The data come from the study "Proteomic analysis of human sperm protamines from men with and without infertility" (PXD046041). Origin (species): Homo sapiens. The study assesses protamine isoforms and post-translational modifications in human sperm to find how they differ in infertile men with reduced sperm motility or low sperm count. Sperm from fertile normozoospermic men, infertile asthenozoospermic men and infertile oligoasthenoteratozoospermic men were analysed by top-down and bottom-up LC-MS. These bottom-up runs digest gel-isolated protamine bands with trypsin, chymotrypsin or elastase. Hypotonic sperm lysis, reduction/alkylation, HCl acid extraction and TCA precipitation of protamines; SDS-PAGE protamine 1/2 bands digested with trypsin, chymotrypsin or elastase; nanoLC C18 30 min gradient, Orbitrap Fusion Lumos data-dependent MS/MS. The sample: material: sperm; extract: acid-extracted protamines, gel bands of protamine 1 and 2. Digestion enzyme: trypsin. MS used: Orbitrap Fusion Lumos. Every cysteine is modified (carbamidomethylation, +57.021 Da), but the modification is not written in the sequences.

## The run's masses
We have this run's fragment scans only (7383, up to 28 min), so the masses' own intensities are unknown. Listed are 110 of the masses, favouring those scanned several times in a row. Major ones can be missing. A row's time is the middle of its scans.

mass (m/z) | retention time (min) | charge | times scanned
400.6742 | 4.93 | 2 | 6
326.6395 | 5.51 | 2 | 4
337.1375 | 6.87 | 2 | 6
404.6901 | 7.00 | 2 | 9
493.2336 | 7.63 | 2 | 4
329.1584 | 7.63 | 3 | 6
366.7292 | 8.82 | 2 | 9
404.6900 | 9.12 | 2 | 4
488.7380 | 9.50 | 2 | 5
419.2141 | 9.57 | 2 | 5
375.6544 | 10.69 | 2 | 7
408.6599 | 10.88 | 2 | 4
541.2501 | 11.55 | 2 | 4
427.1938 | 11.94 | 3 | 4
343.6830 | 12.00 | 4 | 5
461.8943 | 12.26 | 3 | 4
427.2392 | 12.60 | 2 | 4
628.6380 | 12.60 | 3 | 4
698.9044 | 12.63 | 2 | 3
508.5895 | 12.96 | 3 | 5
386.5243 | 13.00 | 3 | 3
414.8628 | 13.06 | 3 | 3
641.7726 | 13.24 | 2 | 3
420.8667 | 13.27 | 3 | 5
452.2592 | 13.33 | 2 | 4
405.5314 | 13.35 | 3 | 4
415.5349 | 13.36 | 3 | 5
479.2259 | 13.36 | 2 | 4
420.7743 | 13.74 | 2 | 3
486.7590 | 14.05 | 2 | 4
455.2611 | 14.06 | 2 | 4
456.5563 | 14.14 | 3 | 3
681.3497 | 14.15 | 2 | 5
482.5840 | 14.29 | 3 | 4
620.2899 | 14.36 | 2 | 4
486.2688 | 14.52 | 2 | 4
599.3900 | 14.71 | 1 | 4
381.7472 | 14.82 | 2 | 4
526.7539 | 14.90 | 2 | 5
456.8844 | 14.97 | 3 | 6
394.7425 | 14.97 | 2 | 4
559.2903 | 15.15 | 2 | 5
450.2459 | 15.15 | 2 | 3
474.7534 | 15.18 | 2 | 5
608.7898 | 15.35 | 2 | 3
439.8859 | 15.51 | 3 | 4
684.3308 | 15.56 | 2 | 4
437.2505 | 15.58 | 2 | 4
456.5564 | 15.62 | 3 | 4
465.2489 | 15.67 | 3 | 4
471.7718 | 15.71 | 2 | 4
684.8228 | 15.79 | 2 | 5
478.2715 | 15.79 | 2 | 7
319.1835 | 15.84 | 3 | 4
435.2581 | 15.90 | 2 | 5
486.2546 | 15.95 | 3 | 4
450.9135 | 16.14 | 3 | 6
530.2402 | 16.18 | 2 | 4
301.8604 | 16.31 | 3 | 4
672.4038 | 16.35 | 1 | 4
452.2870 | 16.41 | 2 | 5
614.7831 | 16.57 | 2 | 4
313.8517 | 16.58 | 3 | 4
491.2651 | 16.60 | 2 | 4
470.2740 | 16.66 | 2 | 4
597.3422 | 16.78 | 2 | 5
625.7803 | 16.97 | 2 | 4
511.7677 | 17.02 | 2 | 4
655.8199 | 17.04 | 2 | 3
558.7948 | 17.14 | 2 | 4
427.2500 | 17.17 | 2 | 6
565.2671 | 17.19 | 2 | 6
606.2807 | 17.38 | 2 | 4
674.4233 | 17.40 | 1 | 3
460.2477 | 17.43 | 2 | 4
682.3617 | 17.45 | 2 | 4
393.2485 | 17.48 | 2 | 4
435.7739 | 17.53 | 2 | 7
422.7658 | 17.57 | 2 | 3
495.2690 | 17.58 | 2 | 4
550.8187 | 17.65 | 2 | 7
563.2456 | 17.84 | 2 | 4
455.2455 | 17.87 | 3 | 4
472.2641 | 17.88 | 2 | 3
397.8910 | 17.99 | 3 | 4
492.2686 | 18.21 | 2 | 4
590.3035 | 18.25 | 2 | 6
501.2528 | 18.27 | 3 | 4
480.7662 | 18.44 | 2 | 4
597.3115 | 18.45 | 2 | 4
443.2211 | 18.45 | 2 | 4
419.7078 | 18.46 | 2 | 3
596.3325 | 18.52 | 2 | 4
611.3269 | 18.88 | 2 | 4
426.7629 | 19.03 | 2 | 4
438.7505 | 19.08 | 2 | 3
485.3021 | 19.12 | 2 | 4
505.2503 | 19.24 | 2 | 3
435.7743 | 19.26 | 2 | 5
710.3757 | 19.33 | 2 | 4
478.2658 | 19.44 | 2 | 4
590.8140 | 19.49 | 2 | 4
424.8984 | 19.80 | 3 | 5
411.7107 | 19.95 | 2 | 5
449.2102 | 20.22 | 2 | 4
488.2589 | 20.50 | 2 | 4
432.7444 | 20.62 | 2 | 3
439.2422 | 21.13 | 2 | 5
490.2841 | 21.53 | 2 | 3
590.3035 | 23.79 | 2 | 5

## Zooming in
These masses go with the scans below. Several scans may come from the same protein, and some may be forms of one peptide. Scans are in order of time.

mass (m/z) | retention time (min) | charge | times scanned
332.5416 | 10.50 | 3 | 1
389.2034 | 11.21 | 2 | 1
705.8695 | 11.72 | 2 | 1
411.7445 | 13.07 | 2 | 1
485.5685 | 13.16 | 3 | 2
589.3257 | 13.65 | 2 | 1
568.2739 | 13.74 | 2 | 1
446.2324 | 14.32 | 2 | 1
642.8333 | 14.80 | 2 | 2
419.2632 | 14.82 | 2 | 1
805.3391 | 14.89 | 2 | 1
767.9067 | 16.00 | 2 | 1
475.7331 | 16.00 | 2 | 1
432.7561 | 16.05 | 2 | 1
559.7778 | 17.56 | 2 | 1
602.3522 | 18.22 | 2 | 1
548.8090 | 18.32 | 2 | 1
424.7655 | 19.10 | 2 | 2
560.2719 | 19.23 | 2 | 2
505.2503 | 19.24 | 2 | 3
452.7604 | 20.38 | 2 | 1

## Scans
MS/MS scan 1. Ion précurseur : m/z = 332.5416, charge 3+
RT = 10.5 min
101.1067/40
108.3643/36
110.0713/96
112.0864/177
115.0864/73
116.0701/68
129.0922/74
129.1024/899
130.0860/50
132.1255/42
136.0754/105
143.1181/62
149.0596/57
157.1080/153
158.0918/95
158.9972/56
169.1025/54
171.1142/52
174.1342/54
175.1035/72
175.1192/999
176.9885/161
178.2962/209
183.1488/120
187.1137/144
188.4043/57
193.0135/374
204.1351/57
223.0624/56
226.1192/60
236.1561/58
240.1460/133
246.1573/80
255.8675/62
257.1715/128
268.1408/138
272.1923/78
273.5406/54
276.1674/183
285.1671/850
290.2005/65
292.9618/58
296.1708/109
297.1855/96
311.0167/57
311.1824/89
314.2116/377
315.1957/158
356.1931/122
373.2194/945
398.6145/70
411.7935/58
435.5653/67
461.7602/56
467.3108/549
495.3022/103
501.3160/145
Suggested sequence: RQPLKPTR
How sure: secure, 99%
Marked peaks: immonium K 101.11, immonium R-17 112.09, y1-18 157.11, y1-17 158.09, y1 175.12, y3^2 187.11, internal QP 226.12, a2 257.17, b2-17 268.14, y2 276.17, b2 285.17, y3-17 356.19, y3 373.22, a4 467.31, b4 495.30, y4 501.32

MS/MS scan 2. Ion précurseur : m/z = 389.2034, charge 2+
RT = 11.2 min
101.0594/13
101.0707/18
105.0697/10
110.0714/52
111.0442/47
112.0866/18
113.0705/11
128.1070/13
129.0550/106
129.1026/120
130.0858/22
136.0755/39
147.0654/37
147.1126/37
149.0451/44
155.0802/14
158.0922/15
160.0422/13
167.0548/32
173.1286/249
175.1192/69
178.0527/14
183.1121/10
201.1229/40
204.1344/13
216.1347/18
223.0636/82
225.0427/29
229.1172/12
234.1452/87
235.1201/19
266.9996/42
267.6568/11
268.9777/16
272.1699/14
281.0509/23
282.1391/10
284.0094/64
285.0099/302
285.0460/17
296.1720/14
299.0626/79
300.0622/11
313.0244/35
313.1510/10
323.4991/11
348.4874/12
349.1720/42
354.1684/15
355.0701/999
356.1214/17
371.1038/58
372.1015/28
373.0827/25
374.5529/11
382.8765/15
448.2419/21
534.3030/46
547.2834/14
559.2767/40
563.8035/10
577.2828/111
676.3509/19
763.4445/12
Suggested sequence: TVEVDSK
How sure: secure, 99%
Marked peaks: y1-18 129.10, y1-17 130.09, y1 147.11, a2 173.13, b2-18 183.11, b2 201.12, y2-18 216.13, y2 234.15, y3 349.17, y4 448.24, y5-18 559.28, y5 577.28, y6 676.35

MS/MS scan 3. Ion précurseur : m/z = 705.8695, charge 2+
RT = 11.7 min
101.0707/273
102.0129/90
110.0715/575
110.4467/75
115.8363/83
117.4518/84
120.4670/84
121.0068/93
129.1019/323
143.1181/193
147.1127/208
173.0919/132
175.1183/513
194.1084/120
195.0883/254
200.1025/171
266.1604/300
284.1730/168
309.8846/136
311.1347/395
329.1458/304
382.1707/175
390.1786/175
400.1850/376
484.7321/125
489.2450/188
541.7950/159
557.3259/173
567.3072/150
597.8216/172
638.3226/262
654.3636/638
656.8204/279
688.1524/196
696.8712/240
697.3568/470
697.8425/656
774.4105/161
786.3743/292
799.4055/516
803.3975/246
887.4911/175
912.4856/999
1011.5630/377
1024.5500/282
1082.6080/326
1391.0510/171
Suggested sequence: EAQAVLTHEKER
How sure: probable, 90%
Marked peaks: immonium Q 101.07, immonium H 110.07, a2 173.09, y1 175.12, internal AQ 200.10, b3-18 311.13, b3 329.15, b4-18 382.17, b4 400.19, y9^2 541.80, p-18^2 696.87, p-17^2 697.36, y6 799.41, y7 912.49, y8 1011.56, y9 1082.61

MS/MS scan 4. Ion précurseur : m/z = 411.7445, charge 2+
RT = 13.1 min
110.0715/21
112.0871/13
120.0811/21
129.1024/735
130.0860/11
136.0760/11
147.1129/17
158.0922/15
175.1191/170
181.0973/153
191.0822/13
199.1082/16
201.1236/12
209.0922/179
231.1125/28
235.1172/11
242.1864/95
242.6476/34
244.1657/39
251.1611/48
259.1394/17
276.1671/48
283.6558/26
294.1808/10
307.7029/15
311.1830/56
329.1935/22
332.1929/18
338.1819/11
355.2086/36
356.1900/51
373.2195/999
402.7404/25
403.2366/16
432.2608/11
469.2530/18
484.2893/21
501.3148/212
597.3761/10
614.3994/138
Against scan 1, this peptide measures about 173.13 Da lighter. Shared peaks include scan 1's y1, y2, y3 and y4.
Suggested sequence: (pyro)-QPLKPTR
How sure: secure, 99%
Marked peaks: immonium R-17 112.09, y1-17 158.09, y1 175.12, a2 181.10, b2-18 191.08, internal PT 199.11, b2 209.09, internal LK 242.19, y4-17^2 242.65, y4^2 251.16, y2-17 259.14, y2 276.17, a3 294.18, y5^2 307.70, y3-18 355.21, y3-17 356.19, y3 373.22, p-18^2 402.74, p-17^2 403.24, b4-18 432.26, y4-17 484.29, y4 501.31, y5-17 597.38, y5 614.40

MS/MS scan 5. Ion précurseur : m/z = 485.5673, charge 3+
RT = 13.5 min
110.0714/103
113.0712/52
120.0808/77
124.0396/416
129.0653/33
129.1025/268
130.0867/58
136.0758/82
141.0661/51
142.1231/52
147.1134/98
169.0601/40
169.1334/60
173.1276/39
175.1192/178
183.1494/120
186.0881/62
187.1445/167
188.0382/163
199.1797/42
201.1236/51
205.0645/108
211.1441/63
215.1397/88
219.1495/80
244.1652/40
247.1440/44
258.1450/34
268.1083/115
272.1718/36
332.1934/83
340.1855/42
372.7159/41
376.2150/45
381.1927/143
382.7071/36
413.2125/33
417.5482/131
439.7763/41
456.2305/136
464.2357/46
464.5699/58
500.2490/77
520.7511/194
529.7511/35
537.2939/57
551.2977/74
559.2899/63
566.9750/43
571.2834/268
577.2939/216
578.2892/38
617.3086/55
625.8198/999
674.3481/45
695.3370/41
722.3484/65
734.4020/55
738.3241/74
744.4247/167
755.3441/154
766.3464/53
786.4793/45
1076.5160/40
Suggested sequence: GM(ox)PLECPPRPER
How sure: secure, 99%
Marked peaks: b2-64 141.07, y1 175.12, b2 205.06, internal PLE 340.19, y6^2 376.22, y10^3 417.55, y7^2 456.23, p-64^3 464.24, p-64^3 iso1 464.57, y8^2 520.75, y9^2 577.29, y10-17^2 617.31, y10^2 625.82, y6-17 734.40
Probable second peptide in the scan: LTWASHEK (2+), giving y1 147.11, b2 215.14, y3 413.21, y4 500.25, b5 559.29, y5 571.28

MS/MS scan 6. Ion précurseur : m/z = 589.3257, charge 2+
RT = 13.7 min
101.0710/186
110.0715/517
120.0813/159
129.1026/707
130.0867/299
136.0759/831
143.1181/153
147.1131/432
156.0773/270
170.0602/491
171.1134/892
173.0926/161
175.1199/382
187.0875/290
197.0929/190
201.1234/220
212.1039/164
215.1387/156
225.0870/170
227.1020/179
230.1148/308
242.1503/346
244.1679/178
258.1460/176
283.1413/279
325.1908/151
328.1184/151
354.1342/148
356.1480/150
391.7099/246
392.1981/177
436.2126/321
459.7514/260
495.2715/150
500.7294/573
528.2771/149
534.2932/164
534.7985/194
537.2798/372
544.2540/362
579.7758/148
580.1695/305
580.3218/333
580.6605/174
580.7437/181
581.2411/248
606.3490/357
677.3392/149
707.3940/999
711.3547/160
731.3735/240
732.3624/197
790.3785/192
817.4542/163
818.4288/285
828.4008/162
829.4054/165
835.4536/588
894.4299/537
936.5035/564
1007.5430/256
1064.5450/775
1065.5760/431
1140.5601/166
Suggested sequence: IGATQTSTASLK
How sure: secure, 99%
Marked peaks: immonium Q 101.07, y1-18 129.10, y1-17 130.09, a2 143.12, y1 147.11, b2 171.11, internal GAT-18 212.10, internal GAT 230.11, b3 242.15, b4-18 325.19, y9-18^2 459.75, y10-18^2 495.27, p-18^2 580.32, y6 606.35, y7 707.39, y8-17 818.43, y8 835.45, y9 936.50, y10 1007.54

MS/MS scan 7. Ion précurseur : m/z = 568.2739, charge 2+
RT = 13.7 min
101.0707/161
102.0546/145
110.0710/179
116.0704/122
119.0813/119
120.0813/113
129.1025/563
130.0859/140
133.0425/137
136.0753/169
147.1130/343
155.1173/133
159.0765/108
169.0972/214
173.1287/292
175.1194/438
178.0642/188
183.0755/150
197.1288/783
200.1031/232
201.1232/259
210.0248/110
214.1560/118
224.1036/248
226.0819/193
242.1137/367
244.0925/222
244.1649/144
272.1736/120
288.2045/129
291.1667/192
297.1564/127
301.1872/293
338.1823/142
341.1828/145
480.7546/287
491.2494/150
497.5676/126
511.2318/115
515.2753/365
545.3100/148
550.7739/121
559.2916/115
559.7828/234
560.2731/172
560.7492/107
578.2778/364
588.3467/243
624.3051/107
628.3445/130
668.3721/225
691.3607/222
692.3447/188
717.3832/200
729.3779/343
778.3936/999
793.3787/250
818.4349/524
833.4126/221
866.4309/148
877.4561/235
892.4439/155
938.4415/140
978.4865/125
Suggested sequence: ENVTM(ox)EQLR
How sure: probable, 90%
Marked peaks: immonium Q 101.07, a1 102.05, y1 175.12, b2-18 226.08, b2 244.09, y2 288.20, y4 545.31, y5-64 628.34, y5 692.34, y6 793.38, y7 892.44

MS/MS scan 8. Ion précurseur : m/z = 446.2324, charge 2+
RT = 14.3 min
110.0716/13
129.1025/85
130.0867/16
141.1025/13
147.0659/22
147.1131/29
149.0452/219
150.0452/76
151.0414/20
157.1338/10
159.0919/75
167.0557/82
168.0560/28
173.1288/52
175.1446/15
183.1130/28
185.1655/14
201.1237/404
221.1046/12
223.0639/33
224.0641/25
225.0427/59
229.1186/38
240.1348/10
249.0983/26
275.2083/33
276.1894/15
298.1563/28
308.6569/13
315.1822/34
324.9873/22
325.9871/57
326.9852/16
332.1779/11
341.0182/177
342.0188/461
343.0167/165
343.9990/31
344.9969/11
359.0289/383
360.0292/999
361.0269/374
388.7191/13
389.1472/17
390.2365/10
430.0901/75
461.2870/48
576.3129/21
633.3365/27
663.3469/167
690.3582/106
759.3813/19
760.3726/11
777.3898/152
Suggested sequence: DLSDWKK
How sure: secure, 99%
Marked peaks: y1-18 129.10, y1-17 130.09, y1 147.11, immonium W 159.09, a2 201.12, b2 229.12, y2 275.21, y5^2 332.18, y6^2 388.72, y3 461.29, y4 576.31, y5 663.35

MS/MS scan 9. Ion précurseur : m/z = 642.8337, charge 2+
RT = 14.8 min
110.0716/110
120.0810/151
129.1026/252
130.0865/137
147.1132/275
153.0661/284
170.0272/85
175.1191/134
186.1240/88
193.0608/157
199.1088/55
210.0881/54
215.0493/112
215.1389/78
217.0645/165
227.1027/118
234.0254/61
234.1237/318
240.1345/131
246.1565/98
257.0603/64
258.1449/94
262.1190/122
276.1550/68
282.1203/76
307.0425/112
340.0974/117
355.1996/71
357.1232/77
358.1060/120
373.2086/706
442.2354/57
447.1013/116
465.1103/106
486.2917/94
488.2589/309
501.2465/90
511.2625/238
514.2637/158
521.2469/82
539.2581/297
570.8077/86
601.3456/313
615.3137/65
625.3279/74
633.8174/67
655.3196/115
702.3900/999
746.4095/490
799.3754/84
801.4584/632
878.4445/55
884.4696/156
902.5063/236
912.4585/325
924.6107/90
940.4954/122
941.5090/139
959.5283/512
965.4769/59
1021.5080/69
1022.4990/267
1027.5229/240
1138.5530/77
Suggested sequence: GSISGHPYLPEK
How sure: secure, 99%
Marked peaks: immonium H 110.07, y1-18 129.10, y1-17 130.09, y1 147.11, b3-18 240.13, b3 258.14, y2 276.16, internal SGH 282.12, y3-18 355.20, y3 373.21, y7^2 442.24, y4 486.29, a6 511.26, y9^2 514.26, b6-18 521.25, b6 539.26, y10^2 570.81, y6 746.41, b8 799.38, a9 884.47, b9 912.46, y8 940.50, y9 1027.52, b11 1138.55

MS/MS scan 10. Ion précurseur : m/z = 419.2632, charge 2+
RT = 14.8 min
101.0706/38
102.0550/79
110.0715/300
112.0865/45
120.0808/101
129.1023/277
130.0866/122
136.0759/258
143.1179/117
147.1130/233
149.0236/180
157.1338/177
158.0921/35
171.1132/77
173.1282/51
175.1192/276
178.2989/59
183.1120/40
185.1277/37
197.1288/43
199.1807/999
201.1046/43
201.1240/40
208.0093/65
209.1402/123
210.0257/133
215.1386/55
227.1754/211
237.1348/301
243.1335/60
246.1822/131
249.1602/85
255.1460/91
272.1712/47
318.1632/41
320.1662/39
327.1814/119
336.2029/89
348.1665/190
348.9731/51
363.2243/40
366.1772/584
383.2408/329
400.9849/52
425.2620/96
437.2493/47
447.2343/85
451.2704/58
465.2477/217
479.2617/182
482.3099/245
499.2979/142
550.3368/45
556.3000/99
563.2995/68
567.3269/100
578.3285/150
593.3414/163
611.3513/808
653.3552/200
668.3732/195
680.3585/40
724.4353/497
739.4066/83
Suggested sequence: LLEVHVK
How sure: secure, 99%
Marked peaks: immonium E 102.06, immonium H 110.07, y1-18 129.10, y1-17 130.09, y1 147.11, a2 199.18, internal VH-28 209.14, internal LE-28 215.14, b2 227.18, internal VH 237.13, internal LE 243.13, y2 246.18, internal VHV 336.20, internal EVH-18 348.17, internal EVH 366.18, y3 383.24, internal EVHV 465.25, internal LEVH 479.26, y4 482.31, y5-18 593.34, y5 611.35, y6 724.44

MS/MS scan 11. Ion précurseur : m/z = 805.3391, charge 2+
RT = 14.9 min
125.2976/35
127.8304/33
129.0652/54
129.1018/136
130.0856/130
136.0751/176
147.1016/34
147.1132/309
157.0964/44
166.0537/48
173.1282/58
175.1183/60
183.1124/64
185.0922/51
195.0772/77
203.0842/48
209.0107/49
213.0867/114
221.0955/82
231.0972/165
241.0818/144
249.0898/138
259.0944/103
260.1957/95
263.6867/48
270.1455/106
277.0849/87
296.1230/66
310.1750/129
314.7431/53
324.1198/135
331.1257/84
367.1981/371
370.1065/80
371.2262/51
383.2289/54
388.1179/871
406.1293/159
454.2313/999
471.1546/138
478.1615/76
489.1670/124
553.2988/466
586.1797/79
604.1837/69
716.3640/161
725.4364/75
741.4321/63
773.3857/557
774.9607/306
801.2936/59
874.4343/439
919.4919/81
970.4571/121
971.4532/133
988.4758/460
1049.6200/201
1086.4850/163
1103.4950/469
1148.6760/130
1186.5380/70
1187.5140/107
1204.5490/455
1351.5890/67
Suggested sequence: EEM(ox)TDNTGYVSGYK
How sure: secure, 99%
Marked peaks: y1-18 129.10, y1-17 130.09, immonium Y 136.08, y1 147.11, internal M(ox)T-28 221.10, a2 231.10, b2-18 241.08, internal M(ox)T 249.09, b2 259.09, internal EM(ox) 277.08, y2 310.18, internal TDN 331.13, y3 367.20, b3-18 388.12, b3 406.13, y4 454.23, internal M(ox)TDN 478.16, b4-18 489.17, y5 553.30, y6 716.36, y7 773.39, y8 874.43, y9-18 970.46, y9-17 971.45, y9 988.48, y10-17 1086.49, y10 1103.50, y11-18 1186.54, y11 1204.55, y12 1351.59

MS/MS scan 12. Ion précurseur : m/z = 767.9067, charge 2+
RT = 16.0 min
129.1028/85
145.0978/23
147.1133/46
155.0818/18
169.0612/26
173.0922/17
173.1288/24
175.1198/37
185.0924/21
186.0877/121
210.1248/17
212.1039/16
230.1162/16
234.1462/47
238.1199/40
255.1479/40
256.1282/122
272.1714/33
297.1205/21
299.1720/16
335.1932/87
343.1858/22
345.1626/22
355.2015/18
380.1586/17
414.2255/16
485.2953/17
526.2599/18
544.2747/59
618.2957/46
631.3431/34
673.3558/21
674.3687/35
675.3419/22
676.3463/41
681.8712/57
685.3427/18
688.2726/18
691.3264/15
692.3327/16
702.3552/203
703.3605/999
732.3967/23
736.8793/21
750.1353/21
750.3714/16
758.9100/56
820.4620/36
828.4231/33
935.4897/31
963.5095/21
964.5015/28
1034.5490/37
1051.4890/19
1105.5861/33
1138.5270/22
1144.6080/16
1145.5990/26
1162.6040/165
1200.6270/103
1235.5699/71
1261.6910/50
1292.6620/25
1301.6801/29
Suggested sequence: ATTVGAVDRLTDTSK
How sure: secure, 99%
Marked peaks: y1-18 129.10, a2 145.10, y1 147.11, b2-18 155.08, b2 173.09, y2 234.15, b3-18 256.13, y3 335.19, b4-18 355.20, y12^2 631.34, y13-17^2 673.36, y13^2 681.87, y14^2 732.40, p-18^2 758.91, y7 820.46, y8 935.49, y9 1034.55, y10 1105.59, y11-18 1144.61, y11-17 1145.60, y11 1162.60, b12 1200.63, y12 1261.69, b13 1301.68

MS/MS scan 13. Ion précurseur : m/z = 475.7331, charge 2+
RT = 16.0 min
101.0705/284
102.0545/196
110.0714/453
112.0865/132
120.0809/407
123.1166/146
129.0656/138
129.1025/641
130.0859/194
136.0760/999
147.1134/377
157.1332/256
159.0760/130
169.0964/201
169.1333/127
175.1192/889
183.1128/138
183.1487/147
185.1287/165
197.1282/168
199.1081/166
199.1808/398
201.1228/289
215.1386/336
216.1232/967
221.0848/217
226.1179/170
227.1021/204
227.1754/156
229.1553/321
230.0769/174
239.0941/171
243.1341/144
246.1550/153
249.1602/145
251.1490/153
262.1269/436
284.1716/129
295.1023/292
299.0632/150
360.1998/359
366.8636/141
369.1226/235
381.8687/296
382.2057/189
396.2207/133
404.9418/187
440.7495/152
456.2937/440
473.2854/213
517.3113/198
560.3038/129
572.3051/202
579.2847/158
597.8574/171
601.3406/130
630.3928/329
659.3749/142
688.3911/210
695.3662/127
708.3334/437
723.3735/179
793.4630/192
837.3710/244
Suggested sequence: LEEDAFAR
How sure: uncertain, 55%
Lower-ranked matches: LEEEM(ox)RK (outside chance, 20%)
The evidence is split between these peptides.
Marked peaks for the leading candidate: immonium E 102.05, immonium R-17 112.09, immonium F 120.08, y1 175.12, a2 215.14, b2 243.13, y2 246.16, y5 579.28, y6 708.33, y7 837.37

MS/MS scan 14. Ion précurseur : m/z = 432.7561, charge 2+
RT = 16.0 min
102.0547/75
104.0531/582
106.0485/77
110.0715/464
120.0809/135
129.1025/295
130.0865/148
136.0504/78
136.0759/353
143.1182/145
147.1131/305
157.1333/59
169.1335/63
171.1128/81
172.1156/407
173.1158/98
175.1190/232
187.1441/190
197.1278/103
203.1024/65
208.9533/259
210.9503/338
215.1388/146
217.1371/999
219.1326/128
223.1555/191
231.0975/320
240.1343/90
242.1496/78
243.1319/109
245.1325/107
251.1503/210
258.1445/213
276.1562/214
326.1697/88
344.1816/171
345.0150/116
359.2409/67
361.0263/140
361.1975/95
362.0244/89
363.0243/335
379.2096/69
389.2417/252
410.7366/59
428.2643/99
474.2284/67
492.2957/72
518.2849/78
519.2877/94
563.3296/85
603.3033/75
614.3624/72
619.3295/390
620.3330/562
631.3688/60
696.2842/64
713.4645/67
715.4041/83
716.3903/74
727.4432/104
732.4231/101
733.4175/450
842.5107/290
Suggested sequence: HLLATGPR
How sure: uncertain, 60%
Marked peaks: immonium H 110.07, y1 175.12, a2 223.16, b2 251.15, y6 614.36, y7 727.44

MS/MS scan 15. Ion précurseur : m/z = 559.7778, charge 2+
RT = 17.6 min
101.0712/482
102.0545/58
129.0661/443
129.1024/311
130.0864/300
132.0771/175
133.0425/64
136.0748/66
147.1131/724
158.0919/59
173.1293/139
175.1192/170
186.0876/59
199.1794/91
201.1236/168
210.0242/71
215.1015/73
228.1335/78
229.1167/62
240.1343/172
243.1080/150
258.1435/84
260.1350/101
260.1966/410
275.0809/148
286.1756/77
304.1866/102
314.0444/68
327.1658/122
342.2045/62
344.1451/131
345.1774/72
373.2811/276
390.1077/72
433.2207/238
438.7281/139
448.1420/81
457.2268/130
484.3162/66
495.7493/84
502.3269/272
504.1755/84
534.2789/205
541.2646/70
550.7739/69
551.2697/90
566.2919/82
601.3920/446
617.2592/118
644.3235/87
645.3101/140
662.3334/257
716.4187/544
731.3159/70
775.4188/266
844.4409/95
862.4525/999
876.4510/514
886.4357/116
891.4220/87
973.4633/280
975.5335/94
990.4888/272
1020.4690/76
Suggested sequence: GANCDVELLK
How sure: secure, 99%
Marked peaks: a2 101.07, immonium E 102.05, b2 129.07, y1-18 129.10, y1-17 130.09, immonium C(cam) 133.04, y1 147.11, internal AN-28 158.09, internal AN 186.09, internal VE-28 201.12, internal DV 215.10, internal VE 229.12, b3 243.11, y2 260.20, internal NC 275.08, internal VEL 342.20, internal DVE 344.15, y3 373.28, internal NCD 390.11, y7^2 438.73, internal DVEL 457.23, y4-18 484.32, y8^2 495.75, y4 502.33, internal CDVE 504.18, p-18^2 550.77, p-17^2 551.27, y5 601.39, y6 716.42, y7 876.45, y8-17 973.46, y8 990.49

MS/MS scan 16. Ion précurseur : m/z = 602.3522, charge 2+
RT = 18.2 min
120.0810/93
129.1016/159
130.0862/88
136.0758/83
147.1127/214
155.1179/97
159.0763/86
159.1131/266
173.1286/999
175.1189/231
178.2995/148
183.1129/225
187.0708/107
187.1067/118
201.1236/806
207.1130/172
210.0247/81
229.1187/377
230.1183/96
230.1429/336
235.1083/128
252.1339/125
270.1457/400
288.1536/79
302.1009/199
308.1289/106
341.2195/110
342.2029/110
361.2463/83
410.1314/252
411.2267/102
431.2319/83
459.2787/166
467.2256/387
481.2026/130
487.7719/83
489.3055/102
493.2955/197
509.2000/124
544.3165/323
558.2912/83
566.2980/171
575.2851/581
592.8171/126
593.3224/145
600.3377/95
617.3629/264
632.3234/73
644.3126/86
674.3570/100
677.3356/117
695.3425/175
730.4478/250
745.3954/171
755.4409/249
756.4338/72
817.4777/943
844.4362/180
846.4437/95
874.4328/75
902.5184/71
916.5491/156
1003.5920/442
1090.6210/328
Suggested sequence: LSSVSLQQTIK
How sure: secure, 99%
Marked peaks: y1-18 129.10, y1-17 130.09, y1 147.11, internal SV-28 159.11, a2 173.13, b2-18 183.11, internal SV 187.11, b2 201.12, b3-18 270.15, b3 288.15, y3 361.25, y4 489.31, y9-18^2 493.30, y5-17 600.34, y5 617.36, y6 730.45, y7 817.48, y8 916.55, y9 1003.59, y10 1090.62

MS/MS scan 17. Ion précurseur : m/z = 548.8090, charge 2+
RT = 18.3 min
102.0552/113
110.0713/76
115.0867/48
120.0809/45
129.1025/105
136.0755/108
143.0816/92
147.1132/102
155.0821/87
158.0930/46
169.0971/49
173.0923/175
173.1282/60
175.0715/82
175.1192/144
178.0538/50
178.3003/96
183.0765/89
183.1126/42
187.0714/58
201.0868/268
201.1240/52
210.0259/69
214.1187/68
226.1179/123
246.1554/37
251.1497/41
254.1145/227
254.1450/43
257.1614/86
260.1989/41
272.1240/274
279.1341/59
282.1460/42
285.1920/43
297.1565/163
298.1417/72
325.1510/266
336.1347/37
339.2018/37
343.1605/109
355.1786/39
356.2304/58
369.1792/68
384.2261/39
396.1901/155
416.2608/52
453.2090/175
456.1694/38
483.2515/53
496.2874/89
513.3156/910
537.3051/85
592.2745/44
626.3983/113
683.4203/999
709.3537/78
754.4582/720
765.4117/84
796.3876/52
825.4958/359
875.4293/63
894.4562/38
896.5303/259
Suggested sequence: EAAAAGLPGLAR
How sure: secure, 99%
Marked peaks: a1 102.06, internal AA-28 115.09, internal AA 143.08, internal PG 155.08, y1-17 158.09, a2 173.09, y1 175.12, b2-18 183.08, b2 201.09, internal AAA 214.12, y2 246.16, b3-18 254.11, b3 272.12, b4-18 325.15, internal AGLP 339.20, b4 343.16, b5-18 396.19, y4 416.26, b6-18 453.21, y5-17 496.29, y5 513.32, y6 626.40, y7 683.42, y8 754.46, y9 825.50, y10 896.53

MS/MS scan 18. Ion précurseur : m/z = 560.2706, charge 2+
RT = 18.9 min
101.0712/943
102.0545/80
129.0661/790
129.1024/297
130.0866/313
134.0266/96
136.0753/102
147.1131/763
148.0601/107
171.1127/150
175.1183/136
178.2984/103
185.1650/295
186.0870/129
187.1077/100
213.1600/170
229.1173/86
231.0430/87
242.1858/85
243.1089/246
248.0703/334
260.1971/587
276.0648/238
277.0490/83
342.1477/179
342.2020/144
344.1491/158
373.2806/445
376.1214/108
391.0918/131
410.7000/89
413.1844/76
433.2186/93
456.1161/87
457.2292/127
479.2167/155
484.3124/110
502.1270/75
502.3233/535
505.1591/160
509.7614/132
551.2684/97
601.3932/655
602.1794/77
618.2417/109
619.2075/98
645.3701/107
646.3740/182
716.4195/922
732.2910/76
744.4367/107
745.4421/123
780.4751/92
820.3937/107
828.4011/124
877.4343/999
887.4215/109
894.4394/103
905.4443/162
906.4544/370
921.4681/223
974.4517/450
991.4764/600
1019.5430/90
Suggested sequence: GAN(deam)CDVELLK
How sure: uncertain, 45%
Marked peaks: a2 101.07, immonium E 102.05, b2 129.07, y1-18 129.10, y1-17 130.09, y1 147.11, internal VE 229.12, y2-18 242.19, internal N(deam)C-28 248.07, y2 260.20, internal N(deam)C 276.06, internal VEL 342.20, y3 373.28, internal N(deam)CD 391.09, internal DVEL 457.23, y4-18 484.31, b5-17 502.13, y4 502.32, p-18^2 551.27, y5 601.39, y6 716.42, y8-17 974.45, y8 991.48

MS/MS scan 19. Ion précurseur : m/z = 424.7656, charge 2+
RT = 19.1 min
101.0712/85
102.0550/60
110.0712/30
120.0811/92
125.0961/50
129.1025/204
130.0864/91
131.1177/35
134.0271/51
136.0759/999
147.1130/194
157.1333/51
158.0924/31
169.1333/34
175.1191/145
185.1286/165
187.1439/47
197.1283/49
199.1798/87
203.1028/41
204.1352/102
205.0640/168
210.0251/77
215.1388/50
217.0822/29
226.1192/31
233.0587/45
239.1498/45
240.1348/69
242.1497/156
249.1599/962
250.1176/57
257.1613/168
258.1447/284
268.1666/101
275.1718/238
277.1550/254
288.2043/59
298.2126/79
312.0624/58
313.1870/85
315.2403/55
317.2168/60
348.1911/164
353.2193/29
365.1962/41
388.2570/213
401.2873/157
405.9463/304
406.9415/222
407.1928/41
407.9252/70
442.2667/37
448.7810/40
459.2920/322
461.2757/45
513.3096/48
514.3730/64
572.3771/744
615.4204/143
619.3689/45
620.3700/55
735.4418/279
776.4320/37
Suggested sequence: LYIALQK
How sure: uncertain, 50%
Lower-ranked matches: IYLALQK (uncertain, 50%)
The I/L forms fit the peaks equally well.
Marked peaks for the leading candidate: immonium Q 101.07, y1-18 129.10, y1-17 130.09, immonium Y 136.08, y1 147.11, internal IA-28 157.13, internal IA 185.13, internal LQ 242.15, a2 249.16, y2-18 257.16, y2-17 258.14, y2 275.17, b2 277.16, internal IAL 298.21, internal ALQ 313.19, internal YIA 348.19, y3 388.26, y4-17 442.27, y4 459.29, b4 461.28, y5 572.38, y6 735.44

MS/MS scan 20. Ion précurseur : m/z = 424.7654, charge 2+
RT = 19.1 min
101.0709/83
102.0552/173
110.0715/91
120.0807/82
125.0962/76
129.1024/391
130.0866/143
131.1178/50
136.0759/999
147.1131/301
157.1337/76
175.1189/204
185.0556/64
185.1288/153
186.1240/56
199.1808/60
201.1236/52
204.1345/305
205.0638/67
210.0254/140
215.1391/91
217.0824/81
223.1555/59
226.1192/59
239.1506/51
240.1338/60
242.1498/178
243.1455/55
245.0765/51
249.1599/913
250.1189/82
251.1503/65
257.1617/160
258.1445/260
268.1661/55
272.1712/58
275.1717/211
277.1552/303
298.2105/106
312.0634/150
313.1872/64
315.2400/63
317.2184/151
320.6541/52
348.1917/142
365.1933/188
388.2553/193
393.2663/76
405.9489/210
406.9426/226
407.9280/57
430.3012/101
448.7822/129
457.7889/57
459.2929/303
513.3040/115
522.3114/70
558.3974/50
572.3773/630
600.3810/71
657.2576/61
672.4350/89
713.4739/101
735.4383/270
Suggested sequence: LYIALQK
How sure: uncertain, 50%
Lower-ranked matches: IYLALQK (uncertain, 50%)
The I/L forms fit the peaks equally well.
Marked peaks for the leading candidate: immonium Q 101.07, y1-18 129.10, y1-17 130.09, immonium Y 136.08, y1 147.11, internal IA-28 157.13, internal IA 185.13, internal LQ 242.15, a2 249.16, y2-18 257.16, y2-17 258.14, y2 275.17, b2 277.16, internal IAL 298.21, internal ALQ 313.19, internal YIA 348.19, y3 388.26, y4 459.29, y5 572.38, y6 735.44

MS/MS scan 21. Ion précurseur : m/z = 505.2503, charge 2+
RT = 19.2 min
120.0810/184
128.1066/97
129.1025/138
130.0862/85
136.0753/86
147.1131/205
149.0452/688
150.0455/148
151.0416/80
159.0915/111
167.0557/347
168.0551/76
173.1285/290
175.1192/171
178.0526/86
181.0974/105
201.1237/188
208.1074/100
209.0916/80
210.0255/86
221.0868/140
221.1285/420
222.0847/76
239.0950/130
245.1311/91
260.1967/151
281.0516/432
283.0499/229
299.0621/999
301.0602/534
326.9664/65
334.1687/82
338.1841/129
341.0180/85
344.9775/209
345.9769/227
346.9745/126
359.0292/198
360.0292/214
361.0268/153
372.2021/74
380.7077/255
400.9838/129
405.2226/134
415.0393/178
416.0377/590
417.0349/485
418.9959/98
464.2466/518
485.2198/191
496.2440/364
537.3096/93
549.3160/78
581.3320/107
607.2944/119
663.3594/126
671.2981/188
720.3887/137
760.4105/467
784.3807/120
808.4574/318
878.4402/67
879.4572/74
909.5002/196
Suggested sequence: QPLWM(ox)YR
How sure: probable, 90%
Marked peaks: immonium Y 136.08, immonium W 159.09, y1 175.12, b2-18 208.11, b2-17 209.09, y2 338.18, y3 485.22, p-18^2 496.24, y4 671.30, y5-64 720.39, y5 784.38

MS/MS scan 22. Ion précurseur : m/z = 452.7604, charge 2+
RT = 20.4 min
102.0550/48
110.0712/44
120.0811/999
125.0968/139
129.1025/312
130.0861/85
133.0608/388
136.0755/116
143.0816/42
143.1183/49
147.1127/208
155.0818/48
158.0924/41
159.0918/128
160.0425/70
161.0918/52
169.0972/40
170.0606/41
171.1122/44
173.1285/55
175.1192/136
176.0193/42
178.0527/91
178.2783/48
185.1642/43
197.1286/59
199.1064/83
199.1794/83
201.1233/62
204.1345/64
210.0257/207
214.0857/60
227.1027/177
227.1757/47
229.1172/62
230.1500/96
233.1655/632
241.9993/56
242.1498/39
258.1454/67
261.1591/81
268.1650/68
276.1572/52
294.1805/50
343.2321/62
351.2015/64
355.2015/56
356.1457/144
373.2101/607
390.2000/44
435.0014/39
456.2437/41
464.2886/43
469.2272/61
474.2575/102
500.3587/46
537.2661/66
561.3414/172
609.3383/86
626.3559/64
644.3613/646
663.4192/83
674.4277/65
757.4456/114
Suggested sequence: FLGLTPEK
How sure: secure, 99%
Marked peaks: immonium E 102.06, immonium F 120.08, y1-18 129.10, y1-17 130.09, internal LG-28 143.12, y1 147.11, internal LG 171.11, internal TP 199.11, internal PE 227.10, y4-17^2 229.12, a2 233.17, y2-18 258.15, b2 261.16, y2 276.16, y3-18 355.20, y3 373.21, y4-18 456.24, y4 474.26, y6-18 626.36, y6 644.36, y7 757.45

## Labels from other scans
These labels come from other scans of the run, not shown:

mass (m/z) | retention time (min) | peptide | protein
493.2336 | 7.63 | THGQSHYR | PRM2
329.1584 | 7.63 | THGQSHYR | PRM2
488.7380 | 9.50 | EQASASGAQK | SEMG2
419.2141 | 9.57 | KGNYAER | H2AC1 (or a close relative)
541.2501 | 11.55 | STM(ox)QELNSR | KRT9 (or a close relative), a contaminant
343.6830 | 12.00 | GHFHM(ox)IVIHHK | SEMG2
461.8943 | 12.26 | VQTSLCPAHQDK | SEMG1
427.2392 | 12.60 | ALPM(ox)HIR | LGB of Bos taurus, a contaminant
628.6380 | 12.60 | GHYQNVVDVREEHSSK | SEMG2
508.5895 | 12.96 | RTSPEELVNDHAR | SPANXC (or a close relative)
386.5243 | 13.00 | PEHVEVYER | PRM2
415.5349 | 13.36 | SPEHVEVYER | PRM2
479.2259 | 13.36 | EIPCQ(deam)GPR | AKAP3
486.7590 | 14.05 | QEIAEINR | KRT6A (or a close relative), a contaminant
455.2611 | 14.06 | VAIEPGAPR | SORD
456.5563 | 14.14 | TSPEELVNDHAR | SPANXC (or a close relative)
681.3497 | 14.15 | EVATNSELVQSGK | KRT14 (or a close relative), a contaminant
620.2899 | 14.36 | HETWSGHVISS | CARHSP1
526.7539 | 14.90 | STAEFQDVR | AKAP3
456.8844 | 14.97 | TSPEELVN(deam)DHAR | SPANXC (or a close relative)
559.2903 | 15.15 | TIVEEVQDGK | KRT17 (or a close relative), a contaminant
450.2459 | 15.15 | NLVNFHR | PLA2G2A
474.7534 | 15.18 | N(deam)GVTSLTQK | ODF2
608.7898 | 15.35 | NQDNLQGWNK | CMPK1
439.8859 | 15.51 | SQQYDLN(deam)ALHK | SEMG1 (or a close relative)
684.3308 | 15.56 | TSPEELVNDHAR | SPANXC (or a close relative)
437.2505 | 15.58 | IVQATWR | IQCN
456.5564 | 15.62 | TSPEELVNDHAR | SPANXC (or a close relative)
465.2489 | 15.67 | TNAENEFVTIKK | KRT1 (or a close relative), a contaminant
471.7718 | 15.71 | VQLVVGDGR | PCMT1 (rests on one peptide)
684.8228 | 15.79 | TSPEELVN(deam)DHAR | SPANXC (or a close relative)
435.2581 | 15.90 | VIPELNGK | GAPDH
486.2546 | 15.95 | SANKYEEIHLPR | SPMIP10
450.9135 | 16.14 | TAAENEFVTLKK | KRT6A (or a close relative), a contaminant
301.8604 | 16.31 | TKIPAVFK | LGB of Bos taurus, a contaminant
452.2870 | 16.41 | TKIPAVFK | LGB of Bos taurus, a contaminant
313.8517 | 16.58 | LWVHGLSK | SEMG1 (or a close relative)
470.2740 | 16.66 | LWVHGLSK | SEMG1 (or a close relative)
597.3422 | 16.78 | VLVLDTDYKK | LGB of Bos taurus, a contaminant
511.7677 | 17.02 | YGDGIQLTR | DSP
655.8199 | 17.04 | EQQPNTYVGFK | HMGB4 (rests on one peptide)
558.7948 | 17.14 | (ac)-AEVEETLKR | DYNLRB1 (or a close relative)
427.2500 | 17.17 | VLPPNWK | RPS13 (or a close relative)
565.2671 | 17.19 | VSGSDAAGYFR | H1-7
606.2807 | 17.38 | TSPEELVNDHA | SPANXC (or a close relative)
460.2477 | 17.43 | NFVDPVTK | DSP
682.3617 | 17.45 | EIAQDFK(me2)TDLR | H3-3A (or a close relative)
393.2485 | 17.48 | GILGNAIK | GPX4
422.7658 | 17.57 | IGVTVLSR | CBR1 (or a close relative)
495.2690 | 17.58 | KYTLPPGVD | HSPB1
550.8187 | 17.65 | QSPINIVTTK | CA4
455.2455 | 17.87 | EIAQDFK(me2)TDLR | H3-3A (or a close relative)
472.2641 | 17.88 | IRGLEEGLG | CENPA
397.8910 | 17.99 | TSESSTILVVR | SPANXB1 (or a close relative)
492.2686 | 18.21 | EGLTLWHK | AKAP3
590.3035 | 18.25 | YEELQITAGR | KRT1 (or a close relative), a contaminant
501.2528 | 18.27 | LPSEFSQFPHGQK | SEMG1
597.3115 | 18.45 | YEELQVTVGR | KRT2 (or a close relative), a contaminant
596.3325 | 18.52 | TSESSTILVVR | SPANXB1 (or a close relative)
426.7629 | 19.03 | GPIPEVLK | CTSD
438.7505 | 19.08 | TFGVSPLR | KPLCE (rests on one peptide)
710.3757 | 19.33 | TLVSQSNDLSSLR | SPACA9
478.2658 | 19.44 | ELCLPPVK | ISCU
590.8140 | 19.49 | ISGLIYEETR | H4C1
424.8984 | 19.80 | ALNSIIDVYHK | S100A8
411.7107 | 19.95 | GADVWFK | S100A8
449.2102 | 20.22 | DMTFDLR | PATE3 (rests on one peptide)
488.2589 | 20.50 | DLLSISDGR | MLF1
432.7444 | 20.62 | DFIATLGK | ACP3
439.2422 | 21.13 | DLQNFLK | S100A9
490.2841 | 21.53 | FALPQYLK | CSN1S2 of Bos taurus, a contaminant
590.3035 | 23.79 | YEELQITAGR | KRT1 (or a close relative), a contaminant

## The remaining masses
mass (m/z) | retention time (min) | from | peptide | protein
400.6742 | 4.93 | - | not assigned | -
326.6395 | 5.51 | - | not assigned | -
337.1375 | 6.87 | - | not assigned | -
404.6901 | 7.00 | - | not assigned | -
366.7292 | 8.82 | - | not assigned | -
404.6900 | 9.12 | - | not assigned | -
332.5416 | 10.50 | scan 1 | RQPLKPTR | CYLC2
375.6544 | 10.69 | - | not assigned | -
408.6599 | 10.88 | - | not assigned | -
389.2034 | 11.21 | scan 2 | TVEVDSK | CYLC2
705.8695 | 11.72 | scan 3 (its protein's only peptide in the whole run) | EAQAVLTHEKER | TRIML1 (rests on one peptide)
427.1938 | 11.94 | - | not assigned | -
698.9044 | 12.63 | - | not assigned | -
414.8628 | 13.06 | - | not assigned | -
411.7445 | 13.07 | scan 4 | (pyro)-QPLKPTR | CYLC2
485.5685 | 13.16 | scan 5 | GM(ox)PLECPPRPER | SPMIP6
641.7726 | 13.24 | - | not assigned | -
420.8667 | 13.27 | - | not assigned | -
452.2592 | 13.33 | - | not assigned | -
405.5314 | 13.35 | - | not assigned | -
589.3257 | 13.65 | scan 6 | IGATQTSTASLK | SPATA31H1
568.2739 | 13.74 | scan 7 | ENVTM(ox)EQLR | DYDC1
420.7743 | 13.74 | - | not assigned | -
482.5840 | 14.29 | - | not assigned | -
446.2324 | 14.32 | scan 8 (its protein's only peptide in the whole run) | DLSDWKK | LYZL2 (rests on one peptide)
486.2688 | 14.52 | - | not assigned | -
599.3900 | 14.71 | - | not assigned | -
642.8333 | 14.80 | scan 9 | GSISGHPYLPEK | SPMIP6
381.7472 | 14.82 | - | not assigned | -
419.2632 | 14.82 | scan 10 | LLEVHVK | SPATA31F1 (or a close relative)
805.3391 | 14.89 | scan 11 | EEM(ox)TDNTGYVSGYK | TPPP2
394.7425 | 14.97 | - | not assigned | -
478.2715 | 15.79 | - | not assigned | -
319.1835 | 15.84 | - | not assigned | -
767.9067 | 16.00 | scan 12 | ATTVGAVDRLTDTSK | TPPP2
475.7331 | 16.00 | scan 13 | LEEDAFAR (uncertain) | SPEF2, if the peptide is right
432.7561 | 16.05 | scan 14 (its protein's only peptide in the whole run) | HLLATGPR (uncertain) | SYTL3, if the peptide is right (rests on one peptide)
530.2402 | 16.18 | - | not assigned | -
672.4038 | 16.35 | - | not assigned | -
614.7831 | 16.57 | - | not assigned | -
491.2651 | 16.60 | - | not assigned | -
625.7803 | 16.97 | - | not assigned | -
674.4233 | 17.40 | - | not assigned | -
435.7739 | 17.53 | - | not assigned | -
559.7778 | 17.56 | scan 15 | GANCDVELLK | TSGA10
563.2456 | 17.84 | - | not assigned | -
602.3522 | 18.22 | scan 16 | LSSVSLQQTIK | SPATA31H1
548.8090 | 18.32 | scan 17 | EAAAAGLPGLAR | CPD
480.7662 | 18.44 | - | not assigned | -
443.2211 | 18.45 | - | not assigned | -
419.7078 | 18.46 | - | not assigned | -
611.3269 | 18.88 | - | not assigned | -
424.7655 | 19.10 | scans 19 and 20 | LYIALQK (I or L uncertain) | SPEF2 (or a close relative)
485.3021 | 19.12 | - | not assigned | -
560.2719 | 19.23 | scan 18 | GAN(deam)CDVELLK (only a guess) | TSGA10, if the peptide is right
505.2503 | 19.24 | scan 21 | QPLWM(ox)YR | CYLC2
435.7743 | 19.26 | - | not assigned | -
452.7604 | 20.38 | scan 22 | FLGLTPEK | SPATA31H1

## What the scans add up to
- Scans 1, 2, 4 and 21: 4 peptides of Cylicin-2 (CYLC2, Q14093). These scans cover residues 73-79 and 96-110 of its 348 residues.
- Scans 5 and 9: 2 peptides of Sperm microtubule inner protein 6 (SPMIP6, Q8NCR6). These scans cover residues 75-86 and 142-153 of its 262 residues.
- Scans 6, 16 and 22: 3 peptides of Spermatogenesis-associated protein 31H1 (SPATA31H1, Q68DN1). These scans cover residues 79-89, 220-227 and 1327-1338 of its 1984 residues.
- Scans 11 and 12: 2 peptides of Tubulin polymerization-promoting protein family member 2 (TPPP2, P59282). These scans cover residues 111-125 and 147-160 of its 170 residues.